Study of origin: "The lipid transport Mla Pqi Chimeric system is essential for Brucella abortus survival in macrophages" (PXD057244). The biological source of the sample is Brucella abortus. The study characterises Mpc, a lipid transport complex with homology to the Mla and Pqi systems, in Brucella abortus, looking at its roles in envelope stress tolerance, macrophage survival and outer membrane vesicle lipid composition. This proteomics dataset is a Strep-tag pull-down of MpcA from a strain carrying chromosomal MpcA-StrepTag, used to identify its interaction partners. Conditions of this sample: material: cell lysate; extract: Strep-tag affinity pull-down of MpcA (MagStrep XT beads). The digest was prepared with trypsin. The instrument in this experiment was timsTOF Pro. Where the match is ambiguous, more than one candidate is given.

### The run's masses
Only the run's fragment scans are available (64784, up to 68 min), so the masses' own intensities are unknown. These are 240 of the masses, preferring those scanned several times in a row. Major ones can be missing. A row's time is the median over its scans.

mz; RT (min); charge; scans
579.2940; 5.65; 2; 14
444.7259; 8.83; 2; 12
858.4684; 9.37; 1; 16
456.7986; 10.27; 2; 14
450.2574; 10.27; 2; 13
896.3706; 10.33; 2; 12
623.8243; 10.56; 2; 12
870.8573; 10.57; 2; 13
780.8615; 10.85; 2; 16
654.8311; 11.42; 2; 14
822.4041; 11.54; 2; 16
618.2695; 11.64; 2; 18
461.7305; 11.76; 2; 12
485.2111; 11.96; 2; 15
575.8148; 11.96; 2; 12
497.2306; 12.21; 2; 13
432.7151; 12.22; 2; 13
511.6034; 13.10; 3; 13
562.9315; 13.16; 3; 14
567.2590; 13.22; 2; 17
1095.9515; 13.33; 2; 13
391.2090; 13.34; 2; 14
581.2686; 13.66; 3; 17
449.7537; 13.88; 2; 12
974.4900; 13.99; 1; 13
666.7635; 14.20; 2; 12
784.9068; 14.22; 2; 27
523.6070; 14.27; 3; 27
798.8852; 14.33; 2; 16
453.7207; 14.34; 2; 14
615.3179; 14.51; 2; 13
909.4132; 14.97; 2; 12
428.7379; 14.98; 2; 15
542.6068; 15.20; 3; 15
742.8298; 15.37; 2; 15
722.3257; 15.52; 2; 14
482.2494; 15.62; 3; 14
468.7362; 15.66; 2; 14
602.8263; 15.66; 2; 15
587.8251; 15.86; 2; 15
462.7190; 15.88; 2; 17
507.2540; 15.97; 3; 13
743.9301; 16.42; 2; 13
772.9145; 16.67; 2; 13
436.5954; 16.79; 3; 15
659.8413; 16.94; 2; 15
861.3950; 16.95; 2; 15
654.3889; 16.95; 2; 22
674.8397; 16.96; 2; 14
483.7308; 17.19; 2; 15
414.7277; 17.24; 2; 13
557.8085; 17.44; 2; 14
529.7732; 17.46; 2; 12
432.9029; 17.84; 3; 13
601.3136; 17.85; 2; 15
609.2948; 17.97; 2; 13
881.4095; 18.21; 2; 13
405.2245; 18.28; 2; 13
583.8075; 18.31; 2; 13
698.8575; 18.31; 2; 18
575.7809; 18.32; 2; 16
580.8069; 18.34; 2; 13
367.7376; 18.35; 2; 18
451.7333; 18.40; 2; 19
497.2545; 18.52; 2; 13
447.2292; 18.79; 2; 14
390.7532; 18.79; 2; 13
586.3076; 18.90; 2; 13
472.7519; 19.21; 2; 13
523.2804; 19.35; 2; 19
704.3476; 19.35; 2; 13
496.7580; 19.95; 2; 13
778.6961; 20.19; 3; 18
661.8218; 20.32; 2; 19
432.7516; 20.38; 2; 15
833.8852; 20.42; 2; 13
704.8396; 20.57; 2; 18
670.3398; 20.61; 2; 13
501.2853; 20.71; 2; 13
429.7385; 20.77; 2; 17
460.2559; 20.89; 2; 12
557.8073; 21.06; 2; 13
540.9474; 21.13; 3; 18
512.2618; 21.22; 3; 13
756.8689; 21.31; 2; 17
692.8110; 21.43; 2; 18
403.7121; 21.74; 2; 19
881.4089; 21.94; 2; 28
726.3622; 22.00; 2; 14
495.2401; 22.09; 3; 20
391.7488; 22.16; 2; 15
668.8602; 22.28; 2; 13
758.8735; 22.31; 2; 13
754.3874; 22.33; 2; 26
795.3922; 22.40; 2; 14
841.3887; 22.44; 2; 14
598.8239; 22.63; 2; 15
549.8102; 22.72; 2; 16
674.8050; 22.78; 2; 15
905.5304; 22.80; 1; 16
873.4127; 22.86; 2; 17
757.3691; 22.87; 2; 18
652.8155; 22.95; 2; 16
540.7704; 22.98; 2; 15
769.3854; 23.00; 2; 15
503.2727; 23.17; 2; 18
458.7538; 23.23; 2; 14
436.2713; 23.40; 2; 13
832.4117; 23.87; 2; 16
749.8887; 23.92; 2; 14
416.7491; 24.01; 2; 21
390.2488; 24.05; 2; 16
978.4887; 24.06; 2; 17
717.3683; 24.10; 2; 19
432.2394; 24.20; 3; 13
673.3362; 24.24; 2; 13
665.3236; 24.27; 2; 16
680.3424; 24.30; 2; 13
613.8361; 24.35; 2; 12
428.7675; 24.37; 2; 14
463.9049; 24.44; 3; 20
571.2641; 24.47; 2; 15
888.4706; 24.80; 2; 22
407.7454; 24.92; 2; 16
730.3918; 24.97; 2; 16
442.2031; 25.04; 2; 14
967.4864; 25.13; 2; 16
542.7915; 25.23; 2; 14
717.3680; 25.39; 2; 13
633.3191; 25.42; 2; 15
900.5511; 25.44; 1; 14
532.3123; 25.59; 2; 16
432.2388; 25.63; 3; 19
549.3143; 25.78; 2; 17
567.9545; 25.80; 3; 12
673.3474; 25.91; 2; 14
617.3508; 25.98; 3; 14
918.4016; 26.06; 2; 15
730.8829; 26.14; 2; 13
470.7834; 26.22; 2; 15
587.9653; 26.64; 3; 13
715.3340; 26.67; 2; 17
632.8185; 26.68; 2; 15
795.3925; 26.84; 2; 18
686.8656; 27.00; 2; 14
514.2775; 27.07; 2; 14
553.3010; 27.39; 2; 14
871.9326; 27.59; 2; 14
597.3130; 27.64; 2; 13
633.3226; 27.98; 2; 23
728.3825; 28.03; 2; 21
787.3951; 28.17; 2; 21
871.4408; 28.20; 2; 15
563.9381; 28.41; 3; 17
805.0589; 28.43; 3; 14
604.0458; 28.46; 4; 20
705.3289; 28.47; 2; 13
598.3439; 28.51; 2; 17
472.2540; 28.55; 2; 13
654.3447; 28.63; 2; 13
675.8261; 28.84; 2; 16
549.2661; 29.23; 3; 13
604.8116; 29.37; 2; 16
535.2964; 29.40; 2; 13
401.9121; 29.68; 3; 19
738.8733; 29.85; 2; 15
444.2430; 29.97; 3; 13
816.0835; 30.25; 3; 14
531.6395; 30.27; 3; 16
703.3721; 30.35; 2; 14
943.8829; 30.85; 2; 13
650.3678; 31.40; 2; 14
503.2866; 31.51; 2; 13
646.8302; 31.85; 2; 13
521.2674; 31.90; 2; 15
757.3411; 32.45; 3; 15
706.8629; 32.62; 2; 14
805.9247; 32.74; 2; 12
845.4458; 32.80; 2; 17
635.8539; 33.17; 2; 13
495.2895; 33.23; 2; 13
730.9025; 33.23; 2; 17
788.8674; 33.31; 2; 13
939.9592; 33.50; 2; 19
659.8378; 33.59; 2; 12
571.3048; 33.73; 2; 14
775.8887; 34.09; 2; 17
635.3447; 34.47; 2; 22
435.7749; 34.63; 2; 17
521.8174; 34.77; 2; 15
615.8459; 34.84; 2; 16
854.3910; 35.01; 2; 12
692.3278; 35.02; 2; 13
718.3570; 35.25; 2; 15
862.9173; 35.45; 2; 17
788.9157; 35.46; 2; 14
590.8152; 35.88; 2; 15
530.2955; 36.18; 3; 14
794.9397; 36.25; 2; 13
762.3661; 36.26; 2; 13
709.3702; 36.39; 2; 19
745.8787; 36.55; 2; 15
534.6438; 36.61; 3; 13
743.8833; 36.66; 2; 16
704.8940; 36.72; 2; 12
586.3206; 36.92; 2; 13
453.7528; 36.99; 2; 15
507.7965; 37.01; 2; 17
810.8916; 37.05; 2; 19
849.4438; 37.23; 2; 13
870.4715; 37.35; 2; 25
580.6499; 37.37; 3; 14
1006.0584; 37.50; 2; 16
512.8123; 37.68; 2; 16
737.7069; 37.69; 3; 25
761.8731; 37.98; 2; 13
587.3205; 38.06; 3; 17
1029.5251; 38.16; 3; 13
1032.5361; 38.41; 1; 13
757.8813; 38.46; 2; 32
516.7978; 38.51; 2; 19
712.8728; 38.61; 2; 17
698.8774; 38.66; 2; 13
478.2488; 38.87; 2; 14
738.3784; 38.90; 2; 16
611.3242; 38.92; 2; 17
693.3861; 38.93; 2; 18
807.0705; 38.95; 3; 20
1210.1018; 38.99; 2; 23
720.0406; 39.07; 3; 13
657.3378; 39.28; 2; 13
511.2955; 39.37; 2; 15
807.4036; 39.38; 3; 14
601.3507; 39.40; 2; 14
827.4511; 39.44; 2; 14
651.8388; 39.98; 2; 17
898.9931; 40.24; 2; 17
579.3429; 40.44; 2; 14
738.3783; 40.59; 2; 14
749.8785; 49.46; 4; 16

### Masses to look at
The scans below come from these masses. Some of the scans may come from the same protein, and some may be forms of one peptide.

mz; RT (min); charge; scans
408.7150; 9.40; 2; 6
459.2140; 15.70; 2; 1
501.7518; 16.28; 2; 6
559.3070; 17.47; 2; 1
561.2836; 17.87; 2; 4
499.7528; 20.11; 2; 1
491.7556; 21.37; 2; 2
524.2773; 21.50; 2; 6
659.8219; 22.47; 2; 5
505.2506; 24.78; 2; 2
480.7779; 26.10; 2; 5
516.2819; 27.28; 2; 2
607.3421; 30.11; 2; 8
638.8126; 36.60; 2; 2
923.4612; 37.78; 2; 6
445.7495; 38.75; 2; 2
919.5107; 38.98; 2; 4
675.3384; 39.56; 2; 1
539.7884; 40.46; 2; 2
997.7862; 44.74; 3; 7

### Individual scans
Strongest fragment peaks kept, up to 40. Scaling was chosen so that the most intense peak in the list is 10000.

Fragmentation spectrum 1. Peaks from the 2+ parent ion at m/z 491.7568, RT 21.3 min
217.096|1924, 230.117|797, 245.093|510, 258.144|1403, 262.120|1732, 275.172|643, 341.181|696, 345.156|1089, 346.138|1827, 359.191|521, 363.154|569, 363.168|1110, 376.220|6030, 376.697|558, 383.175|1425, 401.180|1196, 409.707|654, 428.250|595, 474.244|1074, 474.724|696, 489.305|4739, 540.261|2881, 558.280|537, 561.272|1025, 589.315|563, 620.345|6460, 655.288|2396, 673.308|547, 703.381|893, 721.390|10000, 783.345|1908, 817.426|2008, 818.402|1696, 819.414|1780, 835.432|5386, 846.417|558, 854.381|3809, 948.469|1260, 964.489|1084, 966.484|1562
Rank 1: FNTMITQK, confident
Assignments:
- b2-NH3+, 245.09
- y2-NH3+, 258.14
- b2+, 262.12
- y2+, 275.17
- b3-H2O+, 345.16
- b3-NH3+, 346.14
- y3-NH3+, 359.19
- b3+, 363.17
- y3+, 376.22
- y7-NH3++, 409.71
- y4+, 489.31
- y5+, 620.35
- y6-H2O+, 703.38
- y6+, 721.39
- y7-H2O+, 817.43
- b7-H2O+, 818.40
- y7+, 835.43

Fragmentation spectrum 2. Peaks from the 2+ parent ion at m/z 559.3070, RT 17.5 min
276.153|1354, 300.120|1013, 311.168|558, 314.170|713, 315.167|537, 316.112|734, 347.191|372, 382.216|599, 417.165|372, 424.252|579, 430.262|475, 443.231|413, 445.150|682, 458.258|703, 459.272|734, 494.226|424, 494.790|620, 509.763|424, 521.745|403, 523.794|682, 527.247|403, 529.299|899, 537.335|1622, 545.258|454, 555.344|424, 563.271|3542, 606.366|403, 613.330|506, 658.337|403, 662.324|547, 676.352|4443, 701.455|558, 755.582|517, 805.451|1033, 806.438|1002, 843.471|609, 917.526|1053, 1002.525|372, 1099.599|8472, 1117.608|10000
Rank 1: EALKLTDAEK, probable
Assignments:
- y2+, 276.15
- b3+, 314.17
- int(DAE), 316.11
- y3+, 347.19
- b4-H2O+, 424.25
- int(KLTD), 458.26
- y8++, 459.27
- y9++, 494.79
- b5-H2O+, 537.34
- y5-H2O+, 545.26
- b5+, 555.34
- y5+, 563.27
- y6-H2O+, 658.34
- y6+, 676.35
- y8+, 917.53
- p+, 1117.61

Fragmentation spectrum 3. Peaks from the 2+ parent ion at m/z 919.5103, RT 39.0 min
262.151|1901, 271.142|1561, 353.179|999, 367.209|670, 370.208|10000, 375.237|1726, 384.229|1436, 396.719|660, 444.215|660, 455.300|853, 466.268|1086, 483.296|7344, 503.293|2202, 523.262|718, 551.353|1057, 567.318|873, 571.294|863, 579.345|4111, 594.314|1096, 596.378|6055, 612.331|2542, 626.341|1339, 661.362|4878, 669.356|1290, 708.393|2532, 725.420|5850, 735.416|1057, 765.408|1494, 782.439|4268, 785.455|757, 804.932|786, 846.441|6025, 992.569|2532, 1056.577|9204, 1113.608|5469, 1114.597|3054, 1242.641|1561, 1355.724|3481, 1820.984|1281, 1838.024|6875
Rank 1: GNVVILEGPIGQSAQISR, confident
Assignments:
- y2+, 262.15
- b3+, 271.14
- b4-NH3+, 353.18
- b4+, 370.21
- y3+, 375.24
- a5+, 455.30
- b5-NH3+, 466.27
- b5+, 483.30
- y4+, 503.29
- b6-NH3+, 579.35
- b6+, 596.38
- y6+, 661.36
- y13-H2O++, 669.36
- b7-NH3+, 708.39
- b7+, 725.42
- b8-NH3+, 765.41
- b8+, 782.44
- y8+, 846.44
- b10+, 992.57
- y10+, 1056.58
- y11+, 1113.61
- y12+, 1242.64
- y13+, 1355.72

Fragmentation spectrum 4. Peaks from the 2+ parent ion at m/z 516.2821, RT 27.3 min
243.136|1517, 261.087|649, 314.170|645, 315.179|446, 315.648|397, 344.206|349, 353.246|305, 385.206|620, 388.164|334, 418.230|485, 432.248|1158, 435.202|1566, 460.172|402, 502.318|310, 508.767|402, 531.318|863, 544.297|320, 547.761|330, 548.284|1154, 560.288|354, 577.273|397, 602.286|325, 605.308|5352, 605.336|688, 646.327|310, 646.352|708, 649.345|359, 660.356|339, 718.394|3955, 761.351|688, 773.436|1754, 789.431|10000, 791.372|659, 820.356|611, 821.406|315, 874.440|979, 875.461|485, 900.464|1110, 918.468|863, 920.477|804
Rank 1: LEALGIC[Carbamidomethyl]GAK, confident
Assignments:
- b2+, 243.14
- b3+, 314.17
- int(GIC[Carbamidomethyl]G), 388.16
- y4+, 435.20
- y5+, 548.28
- y6+, 605.31
- y7+, 718.39
- y8+, 789.43
- y9-H2O+, 900.46
- y9+, 918.47
Likely co-fragmented peptide: GVLDMPAEAK, 2+, precursor 515.77. Ions: b4+ 385.21, y4+ 418.23, y6+ 646.33, y7+ 761.35, y8+ 874.44

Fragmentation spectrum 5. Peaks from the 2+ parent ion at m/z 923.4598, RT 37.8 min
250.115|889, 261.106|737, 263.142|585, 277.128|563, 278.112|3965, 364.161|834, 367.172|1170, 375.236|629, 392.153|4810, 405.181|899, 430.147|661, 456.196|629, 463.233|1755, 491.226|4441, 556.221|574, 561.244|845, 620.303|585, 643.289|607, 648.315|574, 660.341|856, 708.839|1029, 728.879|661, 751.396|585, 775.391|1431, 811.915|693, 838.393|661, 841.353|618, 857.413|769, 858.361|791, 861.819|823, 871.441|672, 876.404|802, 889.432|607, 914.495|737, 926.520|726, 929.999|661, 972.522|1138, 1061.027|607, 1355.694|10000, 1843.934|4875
Rank 1: NYNVPWTPVTAQNVDK, probable
Assignments:
- a2+, 250.12
- b2+, 278.11
- a3+, 364.16
- b3+, 392.15
- b4+, 491.23
- y7+, 775.39
- y12+, 1355.69

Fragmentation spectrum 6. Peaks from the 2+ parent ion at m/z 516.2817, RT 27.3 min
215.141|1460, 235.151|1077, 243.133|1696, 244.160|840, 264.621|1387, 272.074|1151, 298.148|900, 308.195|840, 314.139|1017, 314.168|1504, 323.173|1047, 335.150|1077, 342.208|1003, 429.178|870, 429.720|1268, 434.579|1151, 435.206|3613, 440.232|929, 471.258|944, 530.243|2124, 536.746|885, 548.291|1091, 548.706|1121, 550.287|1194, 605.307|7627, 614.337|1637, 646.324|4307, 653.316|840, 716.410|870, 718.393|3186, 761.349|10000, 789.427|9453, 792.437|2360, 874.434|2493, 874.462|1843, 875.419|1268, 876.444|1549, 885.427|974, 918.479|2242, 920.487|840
The same precursor as scan 4 and at about the same time. Recurring here: that scan's b2+, b3+, y4+, y5+, y6+, y7+, y8+ and y9+.
Rank 1: LEALGIC[Carbamidomethyl]GAK, confident
Assignments:
- a2+, 215.14
- b2+, 243.13
- b3+, 314.17
- y4+, 435.21
- y5+, 548.29
- y6+, 605.31
- y7+, 718.39
- y8+, 789.43
- y9+, 918.48

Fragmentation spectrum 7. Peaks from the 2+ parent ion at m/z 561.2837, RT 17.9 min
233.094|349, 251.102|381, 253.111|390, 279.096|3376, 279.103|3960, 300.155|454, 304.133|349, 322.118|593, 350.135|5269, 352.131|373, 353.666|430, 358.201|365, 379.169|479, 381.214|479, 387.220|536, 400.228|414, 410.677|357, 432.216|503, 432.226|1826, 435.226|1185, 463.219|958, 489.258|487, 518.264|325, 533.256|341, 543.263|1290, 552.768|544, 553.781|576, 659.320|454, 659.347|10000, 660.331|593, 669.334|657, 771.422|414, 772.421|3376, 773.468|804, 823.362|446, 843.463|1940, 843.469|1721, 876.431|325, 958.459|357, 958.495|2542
Rank 1: YDALVQQER, confident
Assignments:
- a2+, 251.10
- b2+, 279.10
- int(DAL), 300.16
- b3+, 350.14
- y3+, 432.22
- a4+, 435.23
- b4+, 463.22
- p-NH3++, 552.77
- y5+, 659.35
- y7+, 843.47
- y8+, 958.50

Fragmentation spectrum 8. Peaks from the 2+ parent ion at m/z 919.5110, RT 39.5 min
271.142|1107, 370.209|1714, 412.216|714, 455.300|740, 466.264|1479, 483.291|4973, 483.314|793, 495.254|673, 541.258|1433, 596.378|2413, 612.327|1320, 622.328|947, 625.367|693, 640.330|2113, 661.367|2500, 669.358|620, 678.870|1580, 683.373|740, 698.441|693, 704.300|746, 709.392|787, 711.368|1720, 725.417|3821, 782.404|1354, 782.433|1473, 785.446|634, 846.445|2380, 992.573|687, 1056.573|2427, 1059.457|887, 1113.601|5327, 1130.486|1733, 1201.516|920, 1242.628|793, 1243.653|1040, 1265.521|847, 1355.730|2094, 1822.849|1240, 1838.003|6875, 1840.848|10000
Same precursor as scan 3. Recurring here: scan 3's b8+, b10+, y6+, y8+, y10+, y11+, y12+ and y13+.
Rank 1: GNVVILEGPIGQSAQISR, probable
Assignments:
- b3+, 271.14
- b4+, 370.21
- a5+, 455.30
- b5-NH3+, 466.26
- b5+, 483.29
- b6+, 596.38
- y6+, 661.37
- y13-H2O++, 669.36
- b7+, 725.42
- b8+, 782.43
- y8+, 846.45
- b10+, 992.57
- y10+, 1056.57
- y11+, 1113.60
- y12+, 1242.63
- y13+, 1355.73
- p+, 1838.00

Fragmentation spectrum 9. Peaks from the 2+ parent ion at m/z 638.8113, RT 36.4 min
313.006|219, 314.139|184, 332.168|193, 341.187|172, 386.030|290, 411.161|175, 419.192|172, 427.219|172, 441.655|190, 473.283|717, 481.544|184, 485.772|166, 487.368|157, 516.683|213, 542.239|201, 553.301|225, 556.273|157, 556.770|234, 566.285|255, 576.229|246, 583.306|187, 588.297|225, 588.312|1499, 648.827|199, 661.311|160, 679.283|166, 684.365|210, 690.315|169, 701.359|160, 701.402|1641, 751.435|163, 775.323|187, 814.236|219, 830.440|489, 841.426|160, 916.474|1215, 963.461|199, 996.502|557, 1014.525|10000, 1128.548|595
Rank 1: FDPSELDALNR, confident
Assignments:
- int(PSEL), 427.22
- y4+, 473.28
- y10-H2O++, 556.27
- y10-NH3++, 556.77
- b5+, 576.23
- y5+, 588.31
- y6-NH3+, 684.37
- y6+, 701.40
- y7+, 830.44
- y9+, 1014.53

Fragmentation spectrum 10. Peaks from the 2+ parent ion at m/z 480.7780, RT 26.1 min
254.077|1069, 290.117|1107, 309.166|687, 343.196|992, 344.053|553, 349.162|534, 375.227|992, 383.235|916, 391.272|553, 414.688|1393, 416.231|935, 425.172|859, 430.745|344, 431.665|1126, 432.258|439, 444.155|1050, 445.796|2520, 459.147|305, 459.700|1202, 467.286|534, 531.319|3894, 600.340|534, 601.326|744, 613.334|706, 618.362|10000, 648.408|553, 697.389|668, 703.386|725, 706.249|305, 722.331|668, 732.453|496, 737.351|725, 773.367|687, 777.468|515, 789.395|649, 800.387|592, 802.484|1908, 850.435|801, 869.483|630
Rank 1: TGALSVGSLR, probable
Assignments:
- b4+, 343.20
- y4+, 432.26
- y5+, 531.32
- y6-H2O+, 600.34
- y6-NH3+, 601.33
- y6+, 618.36
- y8+, 802.48

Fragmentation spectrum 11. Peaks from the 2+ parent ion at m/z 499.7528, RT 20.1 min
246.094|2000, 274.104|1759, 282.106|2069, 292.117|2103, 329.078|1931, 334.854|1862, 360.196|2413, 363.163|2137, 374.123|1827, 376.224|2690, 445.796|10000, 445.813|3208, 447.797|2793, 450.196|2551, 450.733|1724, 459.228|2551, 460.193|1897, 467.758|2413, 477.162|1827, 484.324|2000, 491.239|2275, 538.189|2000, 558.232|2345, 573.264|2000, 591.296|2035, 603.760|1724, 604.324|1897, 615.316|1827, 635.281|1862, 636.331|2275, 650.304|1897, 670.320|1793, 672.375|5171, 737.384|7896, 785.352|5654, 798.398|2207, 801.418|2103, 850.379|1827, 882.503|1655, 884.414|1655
Compared with scan 1, this peptide measures about 15.99 Da heavier. Shared peaks include that scan's b3+ and y3+. Shifted by that mass: scan 1's y5+ to 636.33, y6+ to 737.38.
Rank 1: FNTM[Oxidation]ITQK, probable
Assignments:
- y6-H2O++, 360.20
- b3+, 363.16
- y3+, 376.22
- p-NH3++, 491.24
- y5+, 636.33
- y6+, 737.38

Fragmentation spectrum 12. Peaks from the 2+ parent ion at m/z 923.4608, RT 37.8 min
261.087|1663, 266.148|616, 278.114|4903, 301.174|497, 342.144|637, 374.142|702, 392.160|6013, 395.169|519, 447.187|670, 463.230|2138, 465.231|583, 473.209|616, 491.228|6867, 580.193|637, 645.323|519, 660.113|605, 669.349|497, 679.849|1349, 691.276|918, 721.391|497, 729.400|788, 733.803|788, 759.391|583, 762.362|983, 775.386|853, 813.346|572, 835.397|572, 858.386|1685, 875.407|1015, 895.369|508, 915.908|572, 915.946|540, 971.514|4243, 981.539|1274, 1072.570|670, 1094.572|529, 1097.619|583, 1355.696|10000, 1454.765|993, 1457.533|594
The same precursor as scan 5 and at about the same time. The peaks in common include that scan's b2+, b3+, b4+, y7+ and y12+.
Rank 1: NYNVPWTPVTAQNVDK, probable
Assignments:
- b2-NH3+, 261.09
- b2+, 278.11
- b3-H2O+, 374.14
- b3+, 392.16
- a4+, 463.23
- b4-H2O+, 473.21
- b4+, 491.23
- y12-H2O++, 669.35
- y7+, 775.39
- b7-NH3+, 858.39
- b7+, 875.41
- y9+, 971.51
- y10+, 1072.57
- y12+, 1355.70
- y13+, 1454.77

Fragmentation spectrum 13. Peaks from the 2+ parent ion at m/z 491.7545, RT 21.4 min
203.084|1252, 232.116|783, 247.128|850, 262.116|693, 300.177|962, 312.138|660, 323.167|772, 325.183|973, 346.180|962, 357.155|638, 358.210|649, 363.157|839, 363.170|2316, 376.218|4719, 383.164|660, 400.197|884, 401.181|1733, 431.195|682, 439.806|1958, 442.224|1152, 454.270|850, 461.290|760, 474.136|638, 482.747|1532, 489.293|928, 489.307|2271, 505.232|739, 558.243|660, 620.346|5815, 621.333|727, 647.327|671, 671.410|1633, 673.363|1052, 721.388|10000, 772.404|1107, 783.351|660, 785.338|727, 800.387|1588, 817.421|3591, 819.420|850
Same precursor as scan 1 and at about the same time. Recurring here: that scan's b2+, b3+, y3+, y4+, y5+ and y6+.
Rank 1: FNTMITQK, confident
Assignments:
- b2+, 262.12
- int(TMI), 346.18
- y3-H2O+, 358.21
- b3+, 363.17
- y3+, 376.22
- p-H2O++, 482.75
- y4+, 489.31
- y5+, 620.35
- y6+, 721.39
- y7-H2O+, 817.42

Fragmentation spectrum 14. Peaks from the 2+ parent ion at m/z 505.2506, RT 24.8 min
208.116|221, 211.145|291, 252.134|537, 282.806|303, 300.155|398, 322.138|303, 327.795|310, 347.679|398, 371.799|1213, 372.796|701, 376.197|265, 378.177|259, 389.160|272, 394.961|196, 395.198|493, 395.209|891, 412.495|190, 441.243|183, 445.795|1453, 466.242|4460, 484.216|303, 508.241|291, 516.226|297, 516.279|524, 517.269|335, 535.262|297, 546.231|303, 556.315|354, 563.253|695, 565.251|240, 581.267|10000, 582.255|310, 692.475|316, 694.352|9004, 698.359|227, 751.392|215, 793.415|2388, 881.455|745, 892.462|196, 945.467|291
Rank 1: ESVLDAYGR, confident
Assignments:
- int(LDA), 300.16
- y6++, 347.68
- y3-NH3+, 378.18
- y3+, 395.21
- y4+, 466.24
- y5-H2O+, 563.25
- y5+, 581.27
- y6+, 694.35
- y7+, 793.42

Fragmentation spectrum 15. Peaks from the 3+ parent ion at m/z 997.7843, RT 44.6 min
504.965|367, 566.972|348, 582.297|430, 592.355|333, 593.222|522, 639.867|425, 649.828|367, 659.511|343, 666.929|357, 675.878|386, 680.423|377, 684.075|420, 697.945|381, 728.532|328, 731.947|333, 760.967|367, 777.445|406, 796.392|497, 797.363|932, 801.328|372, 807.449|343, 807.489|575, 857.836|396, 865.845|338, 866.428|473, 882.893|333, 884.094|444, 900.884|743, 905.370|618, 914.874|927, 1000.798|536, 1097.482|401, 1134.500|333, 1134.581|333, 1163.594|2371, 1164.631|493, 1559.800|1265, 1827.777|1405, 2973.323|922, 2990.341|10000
Rank 1: no confident match

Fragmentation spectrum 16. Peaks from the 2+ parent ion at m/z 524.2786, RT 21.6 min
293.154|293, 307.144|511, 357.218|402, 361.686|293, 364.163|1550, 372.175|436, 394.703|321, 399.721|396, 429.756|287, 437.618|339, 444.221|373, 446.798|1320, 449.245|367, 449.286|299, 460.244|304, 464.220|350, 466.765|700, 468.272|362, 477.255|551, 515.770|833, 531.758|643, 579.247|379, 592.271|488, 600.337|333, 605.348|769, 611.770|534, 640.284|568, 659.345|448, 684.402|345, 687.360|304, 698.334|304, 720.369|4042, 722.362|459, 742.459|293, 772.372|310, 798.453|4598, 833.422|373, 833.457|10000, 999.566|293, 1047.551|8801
Rank 1: DVLDKIGC[Carbamidomethyl]K, confident
Assignments:
- y2+, 307.14
- y3+, 364.16
- y8++, 466.77
- y4+, 477.26
- p-NH3++, 515.77
- y5+, 605.35
- b6+, 684.40
- y6+, 720.37
- y7+, 833.46
- p+, 1047.55

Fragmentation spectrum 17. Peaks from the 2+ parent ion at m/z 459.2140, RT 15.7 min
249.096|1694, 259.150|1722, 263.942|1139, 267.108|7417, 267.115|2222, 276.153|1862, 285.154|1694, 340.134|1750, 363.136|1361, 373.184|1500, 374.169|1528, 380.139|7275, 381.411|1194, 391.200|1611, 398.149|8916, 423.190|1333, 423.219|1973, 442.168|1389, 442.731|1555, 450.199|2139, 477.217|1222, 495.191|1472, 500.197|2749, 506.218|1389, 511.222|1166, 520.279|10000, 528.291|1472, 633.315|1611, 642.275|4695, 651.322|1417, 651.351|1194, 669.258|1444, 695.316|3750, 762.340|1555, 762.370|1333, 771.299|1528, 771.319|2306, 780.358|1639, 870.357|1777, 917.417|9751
Rank 1: HEMPFEK, confident
Assignments:
- b2-H2O+, 249.10
- b2+, 267.11
- y2+, 276.15
- int(PFE), 374.17
- b3-H2O+, 380.14
- b3+, 398.15
- y3+, 423.22
- p-H2O++, 450.20
- y4+, 520.28
- y5-H2O+, 633.32
- b5+, 642.28
- y5+, 651.32
- y6-H2O+, 762.34
- b6+, 771.32
- y6+, 780.36
- p+, 917.42

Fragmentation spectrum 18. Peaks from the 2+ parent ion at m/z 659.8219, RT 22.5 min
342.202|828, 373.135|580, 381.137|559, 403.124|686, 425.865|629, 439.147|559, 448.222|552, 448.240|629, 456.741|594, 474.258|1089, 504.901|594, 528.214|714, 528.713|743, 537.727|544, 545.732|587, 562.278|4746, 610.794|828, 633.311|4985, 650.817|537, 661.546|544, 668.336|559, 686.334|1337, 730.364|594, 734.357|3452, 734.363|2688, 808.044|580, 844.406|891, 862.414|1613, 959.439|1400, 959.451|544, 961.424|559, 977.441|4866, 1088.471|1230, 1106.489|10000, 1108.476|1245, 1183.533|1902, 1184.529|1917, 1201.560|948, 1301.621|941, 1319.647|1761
Rank 1: VLEDQTANWSR, confident
Assignments:
- b3+, 342.20
- int(EDQ), 373.14
- y4+, 562.28
- y5+, 633.31
- p-H2O++, 650.82
- b6+, 686.33
- y6+, 734.36
- y7-H2O+, 844.41
- y7+, 862.41
- y8-H2O+, 959.44
- y8+, 977.44
- y9-H2O+, 1088.47
- y9+, 1106.49
- y10-H2O+, 1201.56

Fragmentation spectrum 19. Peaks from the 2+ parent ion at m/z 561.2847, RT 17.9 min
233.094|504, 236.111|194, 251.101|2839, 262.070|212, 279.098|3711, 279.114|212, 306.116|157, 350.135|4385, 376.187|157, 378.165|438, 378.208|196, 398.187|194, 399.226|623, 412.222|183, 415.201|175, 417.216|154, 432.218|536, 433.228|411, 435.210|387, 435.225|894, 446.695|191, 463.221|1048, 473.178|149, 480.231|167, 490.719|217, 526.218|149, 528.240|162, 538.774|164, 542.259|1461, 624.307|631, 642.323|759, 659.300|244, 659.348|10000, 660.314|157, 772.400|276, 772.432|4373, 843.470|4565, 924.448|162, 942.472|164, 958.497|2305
The same precursor as scan 7 and at about the same time. Recurring here: scan 7's b2+, b3+, b4+, y3+, y5+, y7+ and y8+.
Rank 1: YDALVQQER, confident
Assignments:
- a2+, 251.10
- b2+, 279.10
- b3+, 350.14
- y6-NH3++, 378.21
- int(DALV), 399.23
- y3+, 432.22
- a4+, 435.23
- b4+, 463.22
- y5-NH3+, 642.32
- y5+, 659.35
- y6+, 772.43
- y7+, 843.47
- y8+, 958.50

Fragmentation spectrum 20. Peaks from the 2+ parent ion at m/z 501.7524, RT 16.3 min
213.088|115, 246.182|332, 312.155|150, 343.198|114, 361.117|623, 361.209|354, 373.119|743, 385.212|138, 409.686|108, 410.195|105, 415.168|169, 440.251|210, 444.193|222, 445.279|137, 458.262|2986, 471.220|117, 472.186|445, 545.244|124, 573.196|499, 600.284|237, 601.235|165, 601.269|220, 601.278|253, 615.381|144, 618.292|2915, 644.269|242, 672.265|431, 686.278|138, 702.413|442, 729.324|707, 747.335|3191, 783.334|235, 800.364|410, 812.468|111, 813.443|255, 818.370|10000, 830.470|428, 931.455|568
Rank 1: ALAEC[Carbamidomethyl]PDVK, confident
Assignments:
- int(PD), 213.09
- y2+, 246.18
- int(PDV), 312.16
- y3-H2O+, 343.20
- int(AEC[Carbamidomethyl]), 361.12
- y3+, 361.21
- int(C[Carbamidomethyl]PD), 373.12
- b4+, 385.21
- y7++, 409.69
- y4-H2O+, 440.25
- y4+, 458.26
- int(C[Carbamidomethyl]PDV), 472.19
- b5+, 545.24
- y5-H2O+, 600.28
- y5-NH3+, 601.27
- y5+, 618.29
- y6-H2O+, 729.32
- y6+, 747.34
- y7-H2O+, 800.36
- y7+, 818.37
- y8+, 931.46
Likely co-fragmented peptide: TAQSGLLQGK, 2+, precursor 501.78. Ions: y4+ 445.28, y6+ 615.38, y7+ 702.41, y8+ 830.47

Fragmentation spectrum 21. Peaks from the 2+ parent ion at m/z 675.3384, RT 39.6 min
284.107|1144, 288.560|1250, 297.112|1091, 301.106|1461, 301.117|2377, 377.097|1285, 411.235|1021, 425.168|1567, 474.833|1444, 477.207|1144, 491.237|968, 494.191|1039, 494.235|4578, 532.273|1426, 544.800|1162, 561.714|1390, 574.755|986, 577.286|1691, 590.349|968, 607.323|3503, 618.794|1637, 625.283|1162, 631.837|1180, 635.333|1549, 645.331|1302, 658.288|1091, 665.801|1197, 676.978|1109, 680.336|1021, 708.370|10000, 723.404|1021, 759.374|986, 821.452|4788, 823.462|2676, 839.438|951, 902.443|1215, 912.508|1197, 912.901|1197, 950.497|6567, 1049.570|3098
Rank 1: NGEVELTIFDGR, confident
Assignments:
- b3+, 301.12
- y7++, 411.24
- y4-NH3+, 477.21
- y4+, 494.24
- y5+, 607.32
- b6-NH3+, 625.28
- y6+, 708.37
- y7+, 821.45
- y8+, 950.50
- y9+, 1049.57

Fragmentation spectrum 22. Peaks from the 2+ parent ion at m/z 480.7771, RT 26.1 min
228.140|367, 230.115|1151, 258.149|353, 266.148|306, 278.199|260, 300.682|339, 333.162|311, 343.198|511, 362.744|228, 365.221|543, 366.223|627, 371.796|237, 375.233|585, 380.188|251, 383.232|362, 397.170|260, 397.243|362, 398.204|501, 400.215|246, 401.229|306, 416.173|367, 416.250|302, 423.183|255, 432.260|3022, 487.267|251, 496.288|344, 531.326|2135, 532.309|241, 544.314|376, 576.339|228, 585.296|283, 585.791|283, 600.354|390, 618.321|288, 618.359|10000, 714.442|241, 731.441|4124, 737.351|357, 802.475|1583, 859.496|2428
Same precursor as scan 10 and at about the same time. Shared peaks include that scan's b4+, y4+, y5+, y6+ and y8+.
Rank 1: TGALSVGSLR, confident
Assignments:
- b3+, 230.12
- y6-H2O++, 300.68
- b4+, 343.20
- y7++, 366.22
- y3+, 375.23
- y4+, 432.26
- y5+, 531.33
- y6-H2O+, 600.35
- y6+, 618.36
- y7+, 731.44
- y8+, 802.48
- y9+, 859.50

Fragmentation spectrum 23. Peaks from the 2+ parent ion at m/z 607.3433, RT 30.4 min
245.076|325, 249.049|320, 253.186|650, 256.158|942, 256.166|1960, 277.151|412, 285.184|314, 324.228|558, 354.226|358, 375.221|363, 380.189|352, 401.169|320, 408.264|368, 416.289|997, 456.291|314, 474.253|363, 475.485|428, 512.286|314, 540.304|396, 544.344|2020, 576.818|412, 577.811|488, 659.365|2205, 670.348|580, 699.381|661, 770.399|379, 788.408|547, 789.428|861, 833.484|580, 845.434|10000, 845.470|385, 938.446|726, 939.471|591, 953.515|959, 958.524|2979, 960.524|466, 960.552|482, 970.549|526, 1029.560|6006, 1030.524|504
Rank 1: AIALGEDQGLVK, confident
Assignments:
- int(ED), 245.08
- b3+, 256.17
- b5-H2O+, 408.26
- y4+, 416.29
- y5+, 544.34
- y6+, 659.37
- b7+, 670.35
- y7-H2O+, 770.40
- y7+, 788.41
- y8+, 845.43
- y9+, 958.52
- y10+, 1029.56

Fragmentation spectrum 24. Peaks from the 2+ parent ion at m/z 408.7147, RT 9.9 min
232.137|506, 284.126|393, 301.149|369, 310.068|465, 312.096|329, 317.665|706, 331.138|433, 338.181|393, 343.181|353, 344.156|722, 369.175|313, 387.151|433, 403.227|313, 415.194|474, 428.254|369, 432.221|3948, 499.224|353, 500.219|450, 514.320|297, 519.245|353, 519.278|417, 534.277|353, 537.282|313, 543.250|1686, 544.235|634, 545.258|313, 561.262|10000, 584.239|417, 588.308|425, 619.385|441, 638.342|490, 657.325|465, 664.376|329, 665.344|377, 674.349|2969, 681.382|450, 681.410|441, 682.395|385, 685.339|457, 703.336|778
Rank 1: AALEAEGR, confident
Assignments:
- y2+, 232.14
- y3-NH3+, 344.16
- int(EAEG), 387.15
- y4-NH3+, 415.19
- y4+, 432.22
- y5-H2O+, 543.25
- y5-NH3+, 544.24
- y5+, 561.26
- y6-NH3+, 657.33
- y6+, 674.35

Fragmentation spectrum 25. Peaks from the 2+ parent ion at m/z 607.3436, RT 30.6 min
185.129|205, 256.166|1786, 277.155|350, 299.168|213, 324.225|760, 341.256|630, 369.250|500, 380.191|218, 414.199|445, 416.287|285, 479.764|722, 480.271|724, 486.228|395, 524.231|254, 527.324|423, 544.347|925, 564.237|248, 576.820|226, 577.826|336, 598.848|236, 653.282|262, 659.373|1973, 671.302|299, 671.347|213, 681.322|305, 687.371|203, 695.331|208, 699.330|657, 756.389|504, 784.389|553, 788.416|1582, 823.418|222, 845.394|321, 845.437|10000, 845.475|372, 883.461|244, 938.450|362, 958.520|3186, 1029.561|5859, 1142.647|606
Same precursor as scan 23 and at about the same time. The peaks in common include scan 23's b3+, y4+, y5+, y6+, y7+, y8+, y9+ and y10+.
Rank 1: AIALGEDQGLVK, confident
Assignments:
- b2+, 185.13
- b3+, 256.17
- y3-H2O+, 341.26
- b4+, 369.25
- int(DQGL), 414.20
- y4+, 416.29
- y9++, 479.76
- y5-NH3+, 527.32
- y5+, 544.35
- y6+, 659.37
- y7+, 788.42
- y8+, 845.44
- y9+, 958.52
- y10+, 1029.56
- y11+, 1142.65

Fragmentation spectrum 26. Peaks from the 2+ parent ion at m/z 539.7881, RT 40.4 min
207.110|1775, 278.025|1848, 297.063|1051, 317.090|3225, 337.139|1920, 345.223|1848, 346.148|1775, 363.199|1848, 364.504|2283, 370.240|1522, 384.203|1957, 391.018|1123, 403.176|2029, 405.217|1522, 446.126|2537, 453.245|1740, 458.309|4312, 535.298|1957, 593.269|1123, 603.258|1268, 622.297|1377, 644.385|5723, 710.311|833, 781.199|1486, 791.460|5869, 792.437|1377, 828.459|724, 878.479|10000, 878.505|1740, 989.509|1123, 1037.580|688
Rank 1: AESFWLAVR, confident
Assignments:
- y3+, 345.22
- y4+, 458.31
- b5-H2O+, 603.26
- y5+, 644.39
- y6+, 791.46
- y7+, 878.48
- y8-H2O+, 989.51

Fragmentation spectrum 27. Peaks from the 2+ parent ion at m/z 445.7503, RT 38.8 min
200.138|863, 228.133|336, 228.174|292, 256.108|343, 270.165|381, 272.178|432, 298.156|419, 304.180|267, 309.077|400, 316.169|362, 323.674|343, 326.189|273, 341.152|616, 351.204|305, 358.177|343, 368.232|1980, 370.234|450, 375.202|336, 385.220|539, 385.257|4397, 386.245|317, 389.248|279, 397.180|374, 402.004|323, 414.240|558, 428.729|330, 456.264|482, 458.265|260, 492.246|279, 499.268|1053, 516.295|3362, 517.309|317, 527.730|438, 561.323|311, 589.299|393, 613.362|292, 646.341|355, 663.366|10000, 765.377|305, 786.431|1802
Rank 1: NLFMPLR, probable
Assignments:
- a2+, 200.14
- b2+, 228.13
- y5-NH3++, 323.67
- b3-NH3+, 358.18
- y3-NH3+, 368.23
- b3+, 375.20
- y3+, 385.26
- y4-NH3+, 499.27
- y4+, 516.30
- y5-NH3+, 646.34
- y5+, 663.37

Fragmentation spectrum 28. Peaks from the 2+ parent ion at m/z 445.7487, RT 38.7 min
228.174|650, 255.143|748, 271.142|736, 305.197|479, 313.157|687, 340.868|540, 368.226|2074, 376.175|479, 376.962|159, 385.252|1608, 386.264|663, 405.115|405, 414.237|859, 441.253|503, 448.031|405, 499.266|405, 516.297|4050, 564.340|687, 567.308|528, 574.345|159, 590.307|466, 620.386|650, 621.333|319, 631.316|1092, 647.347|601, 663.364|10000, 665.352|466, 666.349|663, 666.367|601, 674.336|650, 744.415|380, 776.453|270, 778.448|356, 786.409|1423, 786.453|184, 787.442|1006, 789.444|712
The same precursor as scan 27 and at about the same time. The peaks in common include scan 27's y3+, y4+ and y5+.
Rank 1: NLFMPLR, confident
Assignments:
- y3-NH3+, 368.23
- y3+, 385.25
- y4-NH3+, 499.27
- y4+, 516.30
- y5+, 663.36
- y6+, 776.45

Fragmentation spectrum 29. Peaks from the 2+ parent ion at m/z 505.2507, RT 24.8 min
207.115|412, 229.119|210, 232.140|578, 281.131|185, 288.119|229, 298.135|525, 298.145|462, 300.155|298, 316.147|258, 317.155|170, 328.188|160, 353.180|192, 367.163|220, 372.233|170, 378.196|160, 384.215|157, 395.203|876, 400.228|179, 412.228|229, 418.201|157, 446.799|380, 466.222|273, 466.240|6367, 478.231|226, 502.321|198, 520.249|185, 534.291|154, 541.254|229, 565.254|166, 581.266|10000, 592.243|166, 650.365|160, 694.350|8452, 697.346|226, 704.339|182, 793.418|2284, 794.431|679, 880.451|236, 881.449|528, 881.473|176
Same precursor as scan 14 and at about the same time. Shared peaks include scan 14's y3+, y4+, y5+, y6+ and y7+.
Rank 1: ESVLDAYGR, confident
Assignments:
- int(LD), 229.12
- y2+, 232.14
- b3-H2O+, 298.14
- int(LDA), 300.16
- b3+, 316.15
- int(VLD), 328.19
- y3+, 395.20
- y4+, 466.24
- y5+, 581.27
- y6+, 694.35
- y7+, 793.42
- y8+, 880.45

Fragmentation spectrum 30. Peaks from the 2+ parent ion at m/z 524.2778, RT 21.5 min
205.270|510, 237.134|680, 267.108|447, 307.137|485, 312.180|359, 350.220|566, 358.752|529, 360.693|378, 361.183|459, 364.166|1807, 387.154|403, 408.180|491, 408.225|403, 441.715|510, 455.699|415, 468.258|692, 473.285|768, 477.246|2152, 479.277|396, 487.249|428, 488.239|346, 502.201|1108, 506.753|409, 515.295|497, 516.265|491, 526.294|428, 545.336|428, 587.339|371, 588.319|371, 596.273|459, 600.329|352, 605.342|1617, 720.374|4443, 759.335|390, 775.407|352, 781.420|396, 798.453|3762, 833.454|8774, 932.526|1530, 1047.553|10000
The same precursor as scan 16 and at about the same time. The peaks in common include scan 16's y3+, y4+, y5+, y6+ and y7+.
Rank 1: DVLDKIGC[Carbamidomethyl]K, confident
Assignments:
- y6++, 360.69
- y3+, 364.17
- y7-H2O++, 408.23
- y4+, 477.25
- y5-NH3+, 588.32
- y5+, 605.34
- y6+, 720.37
- y7+, 833.45
- y8+, 932.53
- p+, 1047.55

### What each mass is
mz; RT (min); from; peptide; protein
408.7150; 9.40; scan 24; AALEAEGR; gltX1
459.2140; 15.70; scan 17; HEMPFEK; gltX1
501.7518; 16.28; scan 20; ALAEC[Carbamidomethyl]PDVK; Sugar-binding transcriptional regulator, LacI family (Q57BP6)
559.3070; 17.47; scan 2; EALKLTDAEK; gltX1
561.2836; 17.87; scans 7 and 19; YDALVQQER; Sugar-binding transcriptional regulator, LacI family (Q57BP6)
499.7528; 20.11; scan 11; FNTM[Oxidation]ITQK; Sugar-binding transcriptional regulator, LacI family (Q57BP6)
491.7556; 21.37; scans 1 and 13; FNTMITQK; Sugar-binding transcriptional regulator, LacI family (Q57BP6)
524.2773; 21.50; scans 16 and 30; DVLDKIGC[Carbamidomethyl]K; Sugar-binding transcriptional regulator, LacI family (Q57BP6)
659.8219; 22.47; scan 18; VLEDQTANWSR; Sugar-binding transcriptional regulator, LacI family (Q57BP6)
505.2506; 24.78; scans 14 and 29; ESVLDAYGR; lpdA-1
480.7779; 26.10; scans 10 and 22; TGALSVGSLR; gltX1
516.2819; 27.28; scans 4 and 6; LEALGIC[Carbamidomethyl]GAK; gltX1
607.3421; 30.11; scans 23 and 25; AIALGEDQGLVK; lpdA-1
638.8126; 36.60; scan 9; FDPSELDALNR; gltX1
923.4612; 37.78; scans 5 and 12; NYNVPWTPVTAQNVDK; Sugar-binding transcriptional regulator, LacI family (Q57BP6)
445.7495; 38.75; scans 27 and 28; NLFMPLR; gltX1
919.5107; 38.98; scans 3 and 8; GNVVILEGPIGQSAQISR; Sugar-binding transcriptional regulator, LacI family (Q57BP6)
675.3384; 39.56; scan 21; NGEVELTIFDGR; Sugar-binding transcriptional regulator, LacI family (Q57BP6)
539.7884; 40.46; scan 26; AESFWLAVR; gltX1
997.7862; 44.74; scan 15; no label; -

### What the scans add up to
- Scans 1, 3, 5, 7, 8, 11, 12, 13, 16, 18, 19, 20, 21 and 30: 8 peptides of Sugar-binding transcriptional regulator, LacI family (BruAb1_1618, Q57BP6). These scans cover residues 55-83, 141-167, 174-193 and 308-323 of its 329 residues.
- Scans 2, 4, 6, 9, 10, 17, 22, 24, 26, 27 and 28: 8 peptides of Glutamate--tRNA ligase 1 (gltX1, Q57DB3). These scans cover residues 123-140, 255-264, 311-321, 325-331, 336-354 and 422-428 of its 457 residues.
- Scans 14, 23, 25 and 29: 2 peptides of Dihydrolipoyl dehydrogenase (lpdA-1, Q57D13). These scans cover residues 408-419 and 475-483 of its 487 residues.